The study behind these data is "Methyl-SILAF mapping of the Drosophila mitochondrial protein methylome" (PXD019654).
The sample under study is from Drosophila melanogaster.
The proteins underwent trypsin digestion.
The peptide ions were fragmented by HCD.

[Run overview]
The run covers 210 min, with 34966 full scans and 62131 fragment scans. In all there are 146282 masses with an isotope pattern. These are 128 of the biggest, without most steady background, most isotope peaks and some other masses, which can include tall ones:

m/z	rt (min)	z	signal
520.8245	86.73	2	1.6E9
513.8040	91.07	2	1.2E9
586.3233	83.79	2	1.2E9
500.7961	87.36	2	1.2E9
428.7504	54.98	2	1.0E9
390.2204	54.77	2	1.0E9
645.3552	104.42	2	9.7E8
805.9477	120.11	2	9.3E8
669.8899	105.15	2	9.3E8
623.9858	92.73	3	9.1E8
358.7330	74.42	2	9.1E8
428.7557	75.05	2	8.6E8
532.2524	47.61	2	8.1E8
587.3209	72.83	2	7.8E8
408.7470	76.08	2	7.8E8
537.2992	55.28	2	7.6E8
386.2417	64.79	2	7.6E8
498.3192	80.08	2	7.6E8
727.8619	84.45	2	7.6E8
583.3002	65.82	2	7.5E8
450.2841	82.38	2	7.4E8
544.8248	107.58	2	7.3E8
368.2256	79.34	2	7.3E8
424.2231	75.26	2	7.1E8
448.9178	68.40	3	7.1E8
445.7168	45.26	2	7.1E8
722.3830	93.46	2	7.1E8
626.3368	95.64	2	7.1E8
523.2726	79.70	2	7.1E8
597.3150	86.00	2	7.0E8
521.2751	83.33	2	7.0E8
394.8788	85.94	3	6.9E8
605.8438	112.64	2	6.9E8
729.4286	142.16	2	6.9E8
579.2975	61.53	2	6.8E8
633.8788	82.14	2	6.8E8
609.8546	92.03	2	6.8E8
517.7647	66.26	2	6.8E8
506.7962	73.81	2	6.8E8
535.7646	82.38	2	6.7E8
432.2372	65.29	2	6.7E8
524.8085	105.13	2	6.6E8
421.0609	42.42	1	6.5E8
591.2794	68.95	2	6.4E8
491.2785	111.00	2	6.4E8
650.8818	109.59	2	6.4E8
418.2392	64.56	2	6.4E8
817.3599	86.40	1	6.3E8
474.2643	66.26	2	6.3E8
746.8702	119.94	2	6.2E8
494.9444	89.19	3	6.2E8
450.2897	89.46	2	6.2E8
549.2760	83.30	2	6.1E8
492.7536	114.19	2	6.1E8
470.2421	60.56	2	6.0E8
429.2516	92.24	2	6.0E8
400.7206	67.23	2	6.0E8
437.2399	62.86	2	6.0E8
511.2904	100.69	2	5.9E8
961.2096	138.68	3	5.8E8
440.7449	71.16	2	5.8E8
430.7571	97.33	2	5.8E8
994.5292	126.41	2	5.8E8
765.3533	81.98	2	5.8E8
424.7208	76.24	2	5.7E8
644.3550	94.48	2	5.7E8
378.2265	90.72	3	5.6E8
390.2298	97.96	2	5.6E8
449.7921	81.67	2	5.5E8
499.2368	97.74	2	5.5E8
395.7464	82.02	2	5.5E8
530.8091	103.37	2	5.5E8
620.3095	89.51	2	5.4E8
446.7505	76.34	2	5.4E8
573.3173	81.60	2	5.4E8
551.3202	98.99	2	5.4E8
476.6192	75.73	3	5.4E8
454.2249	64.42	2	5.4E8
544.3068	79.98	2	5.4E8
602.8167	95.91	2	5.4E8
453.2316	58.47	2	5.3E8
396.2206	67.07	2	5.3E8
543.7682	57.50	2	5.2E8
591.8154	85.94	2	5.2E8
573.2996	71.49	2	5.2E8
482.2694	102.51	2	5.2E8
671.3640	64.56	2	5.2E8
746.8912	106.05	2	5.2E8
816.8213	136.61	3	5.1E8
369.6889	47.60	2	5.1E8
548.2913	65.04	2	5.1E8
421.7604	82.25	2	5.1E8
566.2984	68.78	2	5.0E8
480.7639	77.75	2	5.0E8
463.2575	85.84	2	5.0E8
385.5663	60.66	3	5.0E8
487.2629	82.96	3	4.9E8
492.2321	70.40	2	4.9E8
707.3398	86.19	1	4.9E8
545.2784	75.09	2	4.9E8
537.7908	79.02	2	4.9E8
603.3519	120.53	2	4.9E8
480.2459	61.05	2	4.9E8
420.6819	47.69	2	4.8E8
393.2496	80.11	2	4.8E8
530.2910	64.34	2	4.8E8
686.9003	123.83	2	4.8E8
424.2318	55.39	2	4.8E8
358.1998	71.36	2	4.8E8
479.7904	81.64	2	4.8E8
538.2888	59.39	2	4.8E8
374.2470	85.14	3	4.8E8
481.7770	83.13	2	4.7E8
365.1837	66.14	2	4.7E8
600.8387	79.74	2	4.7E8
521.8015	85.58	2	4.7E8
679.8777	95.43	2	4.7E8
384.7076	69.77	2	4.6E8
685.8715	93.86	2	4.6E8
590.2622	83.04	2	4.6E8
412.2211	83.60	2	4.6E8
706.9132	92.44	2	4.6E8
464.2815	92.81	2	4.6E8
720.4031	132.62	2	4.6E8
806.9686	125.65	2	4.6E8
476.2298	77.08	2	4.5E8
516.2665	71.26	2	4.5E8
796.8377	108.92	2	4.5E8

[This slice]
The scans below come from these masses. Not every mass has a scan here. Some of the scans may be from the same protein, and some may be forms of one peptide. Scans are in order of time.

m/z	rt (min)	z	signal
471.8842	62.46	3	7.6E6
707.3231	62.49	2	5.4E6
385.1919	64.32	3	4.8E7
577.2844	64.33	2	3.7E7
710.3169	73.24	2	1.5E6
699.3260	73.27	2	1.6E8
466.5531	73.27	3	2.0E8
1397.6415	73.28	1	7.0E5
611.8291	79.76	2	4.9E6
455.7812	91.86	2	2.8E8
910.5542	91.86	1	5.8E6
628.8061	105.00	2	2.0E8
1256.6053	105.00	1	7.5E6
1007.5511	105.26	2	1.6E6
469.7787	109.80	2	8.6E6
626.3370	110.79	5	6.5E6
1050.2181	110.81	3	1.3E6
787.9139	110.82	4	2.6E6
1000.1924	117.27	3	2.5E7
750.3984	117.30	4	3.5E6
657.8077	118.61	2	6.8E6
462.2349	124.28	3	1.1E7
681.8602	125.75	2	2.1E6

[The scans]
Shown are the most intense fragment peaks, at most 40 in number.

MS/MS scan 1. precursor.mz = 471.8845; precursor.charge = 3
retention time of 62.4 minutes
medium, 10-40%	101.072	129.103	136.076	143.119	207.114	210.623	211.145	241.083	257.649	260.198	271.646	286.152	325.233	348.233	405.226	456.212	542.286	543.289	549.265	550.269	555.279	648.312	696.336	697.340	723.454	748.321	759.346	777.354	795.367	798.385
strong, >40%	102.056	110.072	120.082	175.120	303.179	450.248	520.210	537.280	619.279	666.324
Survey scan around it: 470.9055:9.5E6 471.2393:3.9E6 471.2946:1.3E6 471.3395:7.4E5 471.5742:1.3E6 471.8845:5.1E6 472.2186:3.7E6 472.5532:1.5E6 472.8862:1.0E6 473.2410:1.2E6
Rank 1: KM(+15.99)EDVEESFQR
Confidence: very high
Also possible: none
Annotation: {"101.072": "immonium Q", "102.056": "immonium E", "120.082": "immonium F", "175.120": "y1+", "286.152": "y2-NH3+", "303.179": "y2+", "450.248": "y3+", "456.212": "b4-CH4SO+", "520.210": "b4+", "537.280": "y4+", "555.279": "b5-CH4SO+", "619.279": "b5+", "648.312": "y5-H2O+", "666.324": "y5+", "748.321": "b6+", "777.354": "y6-H2O+", "795.367": "y6+"}
Likely interfering peptide: RTFHATFSTADR [z=3] - b3+ 405.226, b4+ 542.286, y5+ 549.265, y6+ 696.336

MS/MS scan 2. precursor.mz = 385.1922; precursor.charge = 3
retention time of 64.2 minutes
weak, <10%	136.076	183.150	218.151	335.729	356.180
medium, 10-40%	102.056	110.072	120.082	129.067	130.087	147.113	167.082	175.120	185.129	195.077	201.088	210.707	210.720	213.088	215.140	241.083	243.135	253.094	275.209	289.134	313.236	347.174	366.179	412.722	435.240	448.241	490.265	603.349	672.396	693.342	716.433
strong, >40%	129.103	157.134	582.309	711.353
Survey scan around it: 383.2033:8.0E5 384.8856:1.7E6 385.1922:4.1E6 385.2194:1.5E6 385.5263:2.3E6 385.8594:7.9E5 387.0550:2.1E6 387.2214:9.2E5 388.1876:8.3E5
Rank 1: EEALEFC(+57.02)KK
Confidence: very high
Also possible: none
Annotation: {"102.056": "a1+", "120.082": "immonium F", "129.103": "y1-H2O+", "130.087": "y1-NH3+", "147.113": "y1+", "157.134": "AL-CO internal", "185.129": "AL internal", "201.088": "EA internal", "215.140": "LE-CO internal", "241.083": "b2-H2O+", "243.135": "LE internal", "275.209": "y2+", "289.134": "C(+57.02)K internal", "347.174": "y5-H2O++", "356.180": "y5++", "412.722": "y6++", "435.240": "y3+", "448.241": "y7++", "582.309": "y4+", "693.342": "y5-H2O+", "711.353": "y5+"}

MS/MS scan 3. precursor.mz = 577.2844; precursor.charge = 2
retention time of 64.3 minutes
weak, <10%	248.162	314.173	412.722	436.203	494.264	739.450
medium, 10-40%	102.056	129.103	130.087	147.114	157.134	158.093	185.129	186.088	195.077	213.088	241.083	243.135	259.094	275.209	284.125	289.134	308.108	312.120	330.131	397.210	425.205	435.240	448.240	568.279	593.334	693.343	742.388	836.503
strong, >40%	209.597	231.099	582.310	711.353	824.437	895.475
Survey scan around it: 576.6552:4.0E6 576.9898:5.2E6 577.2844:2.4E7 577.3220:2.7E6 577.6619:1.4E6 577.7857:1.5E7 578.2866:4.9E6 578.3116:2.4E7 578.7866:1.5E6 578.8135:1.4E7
The same neutral mass as scan 2, at another charge and at about the same time. The peaks in common include that scan's y1+, y2+, y3+, y4+, y5+, y6++ and y7++.
Rank 1: EEALEFC(+57.02)KK
Confidence: very high
Also possible: none
Annotation: {"102.056": "a1+", "129.103": "y1-H2O+", "130.087": "y1-NH3+", "147.114": "y1+", "157.134": "AL-CO internal", "185.129": "AL internal", "231.099": "a2+", "241.083": "b2-H2O+", "243.135": "LE internal", "259.094": "b2+", "275.209": "y2+", "289.134": "C(+57.02)K internal", "308.108": "FC(+57.02) internal", "312.120": "b3-H2O+", "314.173": "EAL internal", "330.131": "b3+", "412.722": "y6++", "425.205": "b4-H2O+", "435.240": "y3+", "436.203": "FC(+57.02)K internal", "448.240": "y7++", "568.279": "prec-H2O++", "582.310": "y4+", "693.343": "y5-H2O+", "711.353": "y5+", "824.437": "y6+", "895.475": "y7+"}

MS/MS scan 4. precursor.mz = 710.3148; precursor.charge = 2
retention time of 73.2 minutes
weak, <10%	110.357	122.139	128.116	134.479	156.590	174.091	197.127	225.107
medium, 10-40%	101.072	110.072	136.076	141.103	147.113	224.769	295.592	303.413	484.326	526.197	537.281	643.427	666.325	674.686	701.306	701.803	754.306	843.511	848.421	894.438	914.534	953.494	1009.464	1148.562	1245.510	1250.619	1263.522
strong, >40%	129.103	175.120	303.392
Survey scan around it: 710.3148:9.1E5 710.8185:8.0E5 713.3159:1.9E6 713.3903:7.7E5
Against scan 1, the neutral mass is about 5.98 Da heavier. The peaks in common include that scan's y1+, y4+ and y5+. Shifted by that mass: that scan's b4+ to 526.197, b6+ to 754.306.
Rank 1: KMEDVEESFQR with a sodium ion in place of a proton (+21.982 Da); the site is not settled
Confidence: high
Also possible: none
Annotation: {"101.072": "immonium Q", "175.120": "y1+", "526.197": "b4+", "537.281": "y4+", "666.325": "y5+", "701.306": "prec-H2O++", "701.803": "prec-NH3++", "754.306": "b6+", "894.438": "y7+", "1009.464": "y8+", "1245.510": "b10+"}

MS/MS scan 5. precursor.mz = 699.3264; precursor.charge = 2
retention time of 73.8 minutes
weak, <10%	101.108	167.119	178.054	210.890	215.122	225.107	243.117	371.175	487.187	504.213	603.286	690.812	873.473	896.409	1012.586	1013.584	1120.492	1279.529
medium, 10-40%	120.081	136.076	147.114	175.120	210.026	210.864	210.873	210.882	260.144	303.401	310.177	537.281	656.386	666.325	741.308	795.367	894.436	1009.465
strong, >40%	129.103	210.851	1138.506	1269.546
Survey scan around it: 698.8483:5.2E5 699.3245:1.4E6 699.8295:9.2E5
Compared with scan 1, the neutral mass is about 15.99 Da lighter. Shared peaks include scan 1's y1+, y4+, y5+ and y6+. Shifted by that mass: scan 1's b4+ to 504.213, b5+ to 603.286.
Rank 1: KMEDVEESFQR
Confidence: very high
Also possible: none
Annotation: {"101.108": "a1+", "120.081": "immonium F", "175.120": "y1+", "243.117": "b2-NH3+", "260.144": "b2+", "371.175": "b3-H2O+", "487.187": "b4-NH3+", "504.213": "b4+", "537.281": "y4+", "603.286": "b5+", "666.325": "y5+", "690.812": "prec-NH3++", "795.367": "y6+", "894.436": "y7+", "1009.465": "y8+", "1120.492": "y9-H2O+", "1138.506": "y9+", "1269.546": "y10+"}

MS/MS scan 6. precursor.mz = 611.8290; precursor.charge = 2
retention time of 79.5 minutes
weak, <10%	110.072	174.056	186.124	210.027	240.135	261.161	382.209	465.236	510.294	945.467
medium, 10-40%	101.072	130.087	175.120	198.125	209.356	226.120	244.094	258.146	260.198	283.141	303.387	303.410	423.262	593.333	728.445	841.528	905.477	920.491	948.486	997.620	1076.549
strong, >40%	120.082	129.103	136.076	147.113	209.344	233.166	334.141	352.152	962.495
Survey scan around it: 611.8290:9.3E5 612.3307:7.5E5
Rank 1: FIGPSPEVVQK + a sodium ion in place of a proton (+21.982 Da) (site open)
Confidence: low
Also possible: none
Annotation: {"101.072": "immonium Q", "120.082": "immonium F", "129.103": "y1-H2O+", "130.087": "y1-NH3+", "147.113": "y1+", "233.166": "a2+", "258.146": "y2-NH3+", "261.161": "b2+", "905.477": "y8+", "920.491": "a9+", "945.467": "y9-NH3+", "948.486": "b9+", "962.495": "y9+", "1076.549": "b10+"}

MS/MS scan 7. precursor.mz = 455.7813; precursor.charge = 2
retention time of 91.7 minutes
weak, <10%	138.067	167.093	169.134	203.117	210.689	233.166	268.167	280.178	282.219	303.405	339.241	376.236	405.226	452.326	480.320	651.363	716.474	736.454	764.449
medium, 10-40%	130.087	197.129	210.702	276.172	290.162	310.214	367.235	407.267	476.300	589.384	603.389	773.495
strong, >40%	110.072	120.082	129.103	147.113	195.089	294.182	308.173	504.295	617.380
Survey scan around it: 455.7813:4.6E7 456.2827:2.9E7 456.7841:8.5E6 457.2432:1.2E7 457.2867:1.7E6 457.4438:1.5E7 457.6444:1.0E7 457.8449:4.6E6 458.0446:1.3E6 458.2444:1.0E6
Rank 1: HGLPVIFK
Confidence: very high
Also possible: none
Annotation: {"110.072": "immonium H", "120.082": "immonium F", "129.103": "y1-H2O+", "130.087": "y1-NH3+", "147.113": "y1+", "167.093": "a2+", "169.134": "PV-CO internal", "195.089": "b2+", "197.129": "PV internal", "203.117": "b4++", "268.167": "GLP internal", "276.172": "y2-H2O+", "280.178": "a3+", "290.162": "b3-H2O+", "294.182": "y2+", "308.173": "b3+", "310.214": "LPV internal", "367.235": "GLPV internal", "405.226": "b4+", "407.267": "y3+", "476.300": "a5+", "504.295": "b5+", "589.384": "a6+", "603.389": "y5+", "617.380": "b6+", "716.474": "y6+", "736.454": "a7+", "764.449": "b7+", "773.495": "y7+"}

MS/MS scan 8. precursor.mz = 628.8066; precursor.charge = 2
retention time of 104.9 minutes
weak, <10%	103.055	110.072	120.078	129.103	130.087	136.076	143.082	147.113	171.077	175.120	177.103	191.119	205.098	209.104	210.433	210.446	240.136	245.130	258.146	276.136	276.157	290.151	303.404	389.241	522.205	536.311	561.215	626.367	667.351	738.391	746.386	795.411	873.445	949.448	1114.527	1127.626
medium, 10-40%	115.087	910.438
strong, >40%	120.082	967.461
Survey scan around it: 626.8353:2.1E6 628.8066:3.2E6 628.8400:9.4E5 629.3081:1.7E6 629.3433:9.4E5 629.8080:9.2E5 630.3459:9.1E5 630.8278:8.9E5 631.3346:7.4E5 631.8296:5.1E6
Rank 1: AAFGN(+0.98)GAMFIEK
Confidence: very high
Also possible: none
Annotation: {"115.087": "a2+", "120.082": "immonium F", "129.103": "y1-H2O+", "130.087": "y1-NH3+", "143.082": "b2+", "147.113": "y1+", "177.103": "FG-CO internal", "205.098": "FG internal", "258.146": "y2-H2O+", "276.136": "AFG internal", "276.157": "y2+", "290.151": "b3+", "389.241": "y3+", "536.311": "y4+", "667.351": "y5+", "738.391": "y6+", "795.411": "y7+", "910.438": "y8+", "949.448": "y9-H2O+", "967.461": "y9+", "1114.527": "y10+"}

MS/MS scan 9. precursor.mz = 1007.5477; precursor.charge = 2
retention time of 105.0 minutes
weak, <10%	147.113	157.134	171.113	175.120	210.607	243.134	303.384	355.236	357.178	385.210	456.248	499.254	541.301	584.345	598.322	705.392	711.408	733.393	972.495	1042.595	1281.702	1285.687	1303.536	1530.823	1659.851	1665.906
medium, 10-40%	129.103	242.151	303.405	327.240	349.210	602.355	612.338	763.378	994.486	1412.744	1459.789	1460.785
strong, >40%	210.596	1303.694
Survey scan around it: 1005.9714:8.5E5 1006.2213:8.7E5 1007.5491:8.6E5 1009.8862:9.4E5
Rank 1: VAAIEAGVPIVPGTDGPVTTK + a sodium ion in place of a proton (+21.982 Da) (site open)
Confidence: high
Also possible: none
Annotation: {"129.103": "y1-H2O+", "147.113": "y1+", "171.113": "b2+", "242.151": "b3+", "243.134": "IE internal", "327.240": "a4+", "349.210": "y3+", "355.236": "b4+", "357.178": "EAGV internal", "385.210": "AAIE internal", "584.345": "y6-H2O+", "602.355": "y6+", "612.338": "b7+", "711.408": "b8+", "994.486": "y10+", "1285.687": "y13-H2O+", "1303.694": "y13+", "1412.744": "b15+", "1459.789": "y15+", "1460.785": "y15+ isotope", "1530.823": "y16+", "1659.851": "y17+", "1665.906": "b18+"}

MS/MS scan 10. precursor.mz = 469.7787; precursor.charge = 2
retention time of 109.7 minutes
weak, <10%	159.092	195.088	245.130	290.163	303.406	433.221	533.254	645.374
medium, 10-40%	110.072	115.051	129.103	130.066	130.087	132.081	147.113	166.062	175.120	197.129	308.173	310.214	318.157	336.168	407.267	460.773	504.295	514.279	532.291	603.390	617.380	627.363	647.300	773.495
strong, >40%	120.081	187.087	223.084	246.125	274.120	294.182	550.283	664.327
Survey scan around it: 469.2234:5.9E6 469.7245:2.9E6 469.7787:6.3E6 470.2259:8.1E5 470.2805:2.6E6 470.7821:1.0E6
Relative to scan 7, this peptide measures about 27.99 Da heavier. Recurring here: scan 7's y1+, y2+, y3+, y5+ and y7+. Shifted by that mass: scan 7's b2+ to 223.084, b3+ to 336.168, b4+ to 433.221, b5+ to 532.291, b6+ to 645.374.
Rank 1: (+27.99)-HGLPVIFK
Confidence: high
Also possible: none
Annotation: {"110.072": "immonium H", "120.081": "immonium F", "129.103": "y1-H2O+", "130.087": "y1-NH3+", "147.113": "y1+", "166.062": "b1+", "195.088": "a2+", "197.129": "PV internal", "223.084": "b2+", "294.182": "y2+", "308.173": "a3+", "310.214": "LPV internal", "318.157": "b3-H2O+", "336.168": "b3+", "407.267": "y3+", "433.221": "b4+", "460.773": "prec-H2O++", "504.295": "a5+", "514.279": "b5-H2O+", "532.291": "b5+", "603.390": "y5+", "617.380": "a6+", "627.363": "b6-H2O+", "645.374": "b6+", "773.495": "y7+"}

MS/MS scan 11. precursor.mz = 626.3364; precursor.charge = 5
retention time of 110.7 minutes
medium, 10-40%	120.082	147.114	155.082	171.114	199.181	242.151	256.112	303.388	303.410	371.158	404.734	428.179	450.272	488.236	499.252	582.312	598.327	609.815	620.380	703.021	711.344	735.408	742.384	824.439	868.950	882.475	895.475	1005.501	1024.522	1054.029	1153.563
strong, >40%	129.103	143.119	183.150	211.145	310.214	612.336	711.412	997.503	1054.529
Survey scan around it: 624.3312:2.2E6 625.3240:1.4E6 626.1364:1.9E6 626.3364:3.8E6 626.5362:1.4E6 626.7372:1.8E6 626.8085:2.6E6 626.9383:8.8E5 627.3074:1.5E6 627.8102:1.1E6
Rank 1: VAAIEAGVPIVPGTDGPVTTKEEALEFC(+57.02)KK picked at isotope +1
Confidence: very high
Also possible: none
Annotation: {"120.082": "immonium F", "129.103": "y1-H2O+", "143.119": "a2+", "147.114": "y1+", "155.082": "PG internal", "171.114": "b2+", "183.150": "PI-CO internal", "211.145": "PI internal", "242.151": "b3+", "310.214": "VPI internal", "371.158": "PGTD internal", "428.179": "PGTDG internal", "488.236": "TKEE internal", "582.312": "y4+", "612.336": "b7+", "703.021": "y19+++", "711.344": "y5+", "711.412": "b8+", "742.384": "y12++", "824.439": "y6+", "868.950": "y15++", "895.475": "y7+", "1005.501": "y18++", "1024.522": "y8+", "1054.029": "y19++", "1054.529": "y19++ isotope", "1153.563": "y9+"}

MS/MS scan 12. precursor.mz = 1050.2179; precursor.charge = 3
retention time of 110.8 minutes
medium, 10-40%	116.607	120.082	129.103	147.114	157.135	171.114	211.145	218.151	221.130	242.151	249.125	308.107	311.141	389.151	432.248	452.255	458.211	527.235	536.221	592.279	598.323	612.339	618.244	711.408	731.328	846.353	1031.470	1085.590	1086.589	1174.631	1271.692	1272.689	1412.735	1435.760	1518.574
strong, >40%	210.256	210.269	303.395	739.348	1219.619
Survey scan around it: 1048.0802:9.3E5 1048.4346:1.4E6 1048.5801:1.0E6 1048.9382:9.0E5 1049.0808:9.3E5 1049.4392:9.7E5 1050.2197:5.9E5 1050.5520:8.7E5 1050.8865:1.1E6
Rank 1: VAAIEAGVPIVPGTDGPVTTKEEALEFC(+57.02)KK, carrying a sodium ion in place of a proton (+21.982 Da) at an undetermined site
Confidence: low
Also possible: none
Annotation: {"120.082": "immonium F", "129.103": "y1-H2O+", "147.114": "y1+", "171.114": "b2+", "242.151": "b3+", "612.339": "b7+", "711.408": "b8+", "1412.735": "b15+"}

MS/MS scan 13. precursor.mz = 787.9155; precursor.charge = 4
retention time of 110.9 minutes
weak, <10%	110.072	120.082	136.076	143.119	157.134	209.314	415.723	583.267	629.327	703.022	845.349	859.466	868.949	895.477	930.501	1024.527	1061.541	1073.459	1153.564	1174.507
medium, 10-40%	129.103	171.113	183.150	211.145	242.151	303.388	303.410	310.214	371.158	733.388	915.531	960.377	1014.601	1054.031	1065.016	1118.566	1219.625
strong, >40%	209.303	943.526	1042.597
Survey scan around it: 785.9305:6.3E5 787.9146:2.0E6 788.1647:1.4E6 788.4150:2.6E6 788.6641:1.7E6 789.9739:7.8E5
Rank 1: VAAIEAGVPIVPGTDGPVTTKEEALEFC(+57.02)KK with a sodium ion in place of a proton (+21.982 Da) (unlocalised)
Confidence: low
Also possible: none
Annotation: {"120.082": "immonium F", "129.103": "y1-H2O+", "143.119": "a2+", "171.113": "b2+", "183.150": "PI-CO internal", "211.145": "PI internal", "242.151": "b3+", "310.214": "VPI internal", "371.158": "PGTD internal", "703.022": "y19+++", "733.388": "b8+", "868.949": "y15++", "895.477": "y7+", "915.531": "a10+", "943.526": "b10+", "1014.601": "a11+", "1024.527": "y8+", "1042.597": "b11+", "1054.031": "y19++", "1153.564": "y9+"}

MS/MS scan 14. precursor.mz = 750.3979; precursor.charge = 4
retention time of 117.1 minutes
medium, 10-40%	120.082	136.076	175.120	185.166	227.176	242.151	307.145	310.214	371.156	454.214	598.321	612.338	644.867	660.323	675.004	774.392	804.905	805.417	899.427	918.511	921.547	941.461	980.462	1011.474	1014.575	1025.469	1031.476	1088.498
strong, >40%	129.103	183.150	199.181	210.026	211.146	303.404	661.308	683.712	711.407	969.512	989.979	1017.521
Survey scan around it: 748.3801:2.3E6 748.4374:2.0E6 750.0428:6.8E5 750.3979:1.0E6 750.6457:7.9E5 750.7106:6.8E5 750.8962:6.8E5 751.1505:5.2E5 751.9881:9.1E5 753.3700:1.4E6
Against scan 9, this peptide measures about 984.48 Da heavier. Shared peaks include scan 9's b3+, b7+ and b8+.
Rank 1: VAAIEAGVPIVPGTDGPVTTKEEALEFC(+57.02)K
Confidence: high
Also possible: none
Annotation: {"120.082": "immonium F", "129.103": "y1-H2O+", "242.151": "b3+", "307.145": "y2+", "310.214": "VPI internal", "371.156": "PGTD internal", "454.214": "y3+", "612.338": "b7+", "660.323": "y18+++", "711.407": "b8+", "804.905": "y14++", "921.547": "b10+", "941.461": "y17++", "989.979": "y18++", "1025.469": "y8+"}

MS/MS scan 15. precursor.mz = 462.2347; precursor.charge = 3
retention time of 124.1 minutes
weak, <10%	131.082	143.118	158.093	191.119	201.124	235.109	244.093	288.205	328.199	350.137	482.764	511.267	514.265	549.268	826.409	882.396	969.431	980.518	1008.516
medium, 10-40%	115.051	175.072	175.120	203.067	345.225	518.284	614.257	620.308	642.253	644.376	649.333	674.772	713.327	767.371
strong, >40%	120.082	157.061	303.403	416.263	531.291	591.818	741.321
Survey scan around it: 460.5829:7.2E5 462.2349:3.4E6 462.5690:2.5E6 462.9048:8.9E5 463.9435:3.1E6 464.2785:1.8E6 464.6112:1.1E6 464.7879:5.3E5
Rank 1: no confident match

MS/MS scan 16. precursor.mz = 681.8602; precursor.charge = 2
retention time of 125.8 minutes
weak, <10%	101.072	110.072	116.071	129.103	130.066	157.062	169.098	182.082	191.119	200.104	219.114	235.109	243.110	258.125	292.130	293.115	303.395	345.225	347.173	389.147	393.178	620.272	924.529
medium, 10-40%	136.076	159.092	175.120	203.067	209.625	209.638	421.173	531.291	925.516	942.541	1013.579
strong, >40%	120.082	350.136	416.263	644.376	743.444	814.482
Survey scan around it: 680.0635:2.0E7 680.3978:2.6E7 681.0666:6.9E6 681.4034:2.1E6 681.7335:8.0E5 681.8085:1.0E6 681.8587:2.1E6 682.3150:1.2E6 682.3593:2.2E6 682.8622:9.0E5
Rank 1: SDFAQAVIDAGLR
Confidence: very high
Also possible: none
Annotation: {"101.072": "immonium Q", "120.082": "immonium F", "175.120": "y1+", "191.119": "FA-CO internal", "200.104": "AQ internal", "203.067": "b2+", "219.114": "FA internal", "345.225": "y3+", "347.173": "FAQ internal", "350.136": "b3+", "393.178": "a4+", "416.263": "y4+", "421.173": "b4+", "531.291": "y5+", "620.272": "b6+", "644.376": "y6+", "743.444": "y7+", "814.482": "y8+", "924.529": "y9-H2O+", "925.516": "y9-NH3+", "942.541": "y9+", "1013.579": "y10+"}

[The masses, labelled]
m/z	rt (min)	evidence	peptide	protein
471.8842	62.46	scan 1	KM(+15.99)EDVEESFQR	Pcb
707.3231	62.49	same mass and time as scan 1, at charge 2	KM(+15.99)EDVEESFQR	Pcb
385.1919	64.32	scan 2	EEALEFC(+57.02)KK	Pcb
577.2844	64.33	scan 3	EEALEFC(+57.02)KK	Pcb
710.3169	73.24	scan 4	KMEDVEESFQR, carrying a sodium ion in place of a proton (+21.982 Da) at an undetermined site	Pcb
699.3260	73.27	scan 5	KMEDVEESFQR	Pcb
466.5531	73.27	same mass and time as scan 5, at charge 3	KMEDVEESFQR	Pcb
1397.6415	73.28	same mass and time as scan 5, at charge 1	KMEDVEESFQR	Pcb
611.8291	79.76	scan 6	FIGPSPEVVQK plus a sodium ion in place of a proton (+21.982 Da), site not determined (only a guess)	Pcb, if the peptide is right
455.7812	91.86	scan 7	HGLPVIFK	Pcb
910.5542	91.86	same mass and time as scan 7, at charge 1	HGLPVIFK	Pcb
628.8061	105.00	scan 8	AAFGN(+0.98)GAMFIEK	Pcb
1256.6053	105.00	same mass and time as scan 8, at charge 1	AAFGN(+0.98)GAMFIEK	Pcb
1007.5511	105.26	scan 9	VAAIEAGVPIVPGTDGPVTTK with a sodium ion in place of a proton (+21.982 Da) (unlocalised)	Pcb
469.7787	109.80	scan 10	(+27.99)-HGLPVIFK	Pcb
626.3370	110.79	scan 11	VAAIEAGVPIVPGTDGPVTTKEEALEFC(+57.02)KK picked at isotope +1	Pcb
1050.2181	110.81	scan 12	VAAIEAGVPIVPGTDGPVTTKEEALEFC(+57.02)KK with a sodium ion in place of a proton (+21.982 Da) (unlocalised) (only a guess)	Pcb, if the peptide is right
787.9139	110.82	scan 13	VAAIEAGVPIVPGTDGPVTTKEEALEFC(+57.02)KK and a sodium ion in place of a proton (+21.982 Da), position not fixed by the fragments (only a guess)	Pcb, if the peptide is right
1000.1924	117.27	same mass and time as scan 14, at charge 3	VAAIEAGVPIVPGTDGPVTTKEEALEFC(+57.02)K	Pcb
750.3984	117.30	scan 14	VAAIEAGVPIVPGTDGPVTTKEEALEFC(+57.02)K	Pcb
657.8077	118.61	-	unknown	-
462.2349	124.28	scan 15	unknown	-
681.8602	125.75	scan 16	SDFAQAVIDAGLR	Pcb

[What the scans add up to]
- Scans 1, 2, 3, 4, 5, 7, 8, 9, 10, 11, 14 and 16: 8 peptides of Pyruvate carboxylase (Pcb, Q0E9E2). These scans cover residues 127-139, 159-196, 211-221 and 228-239 of its 1197 residues. Scans 6, 12 and 13 may belong here too.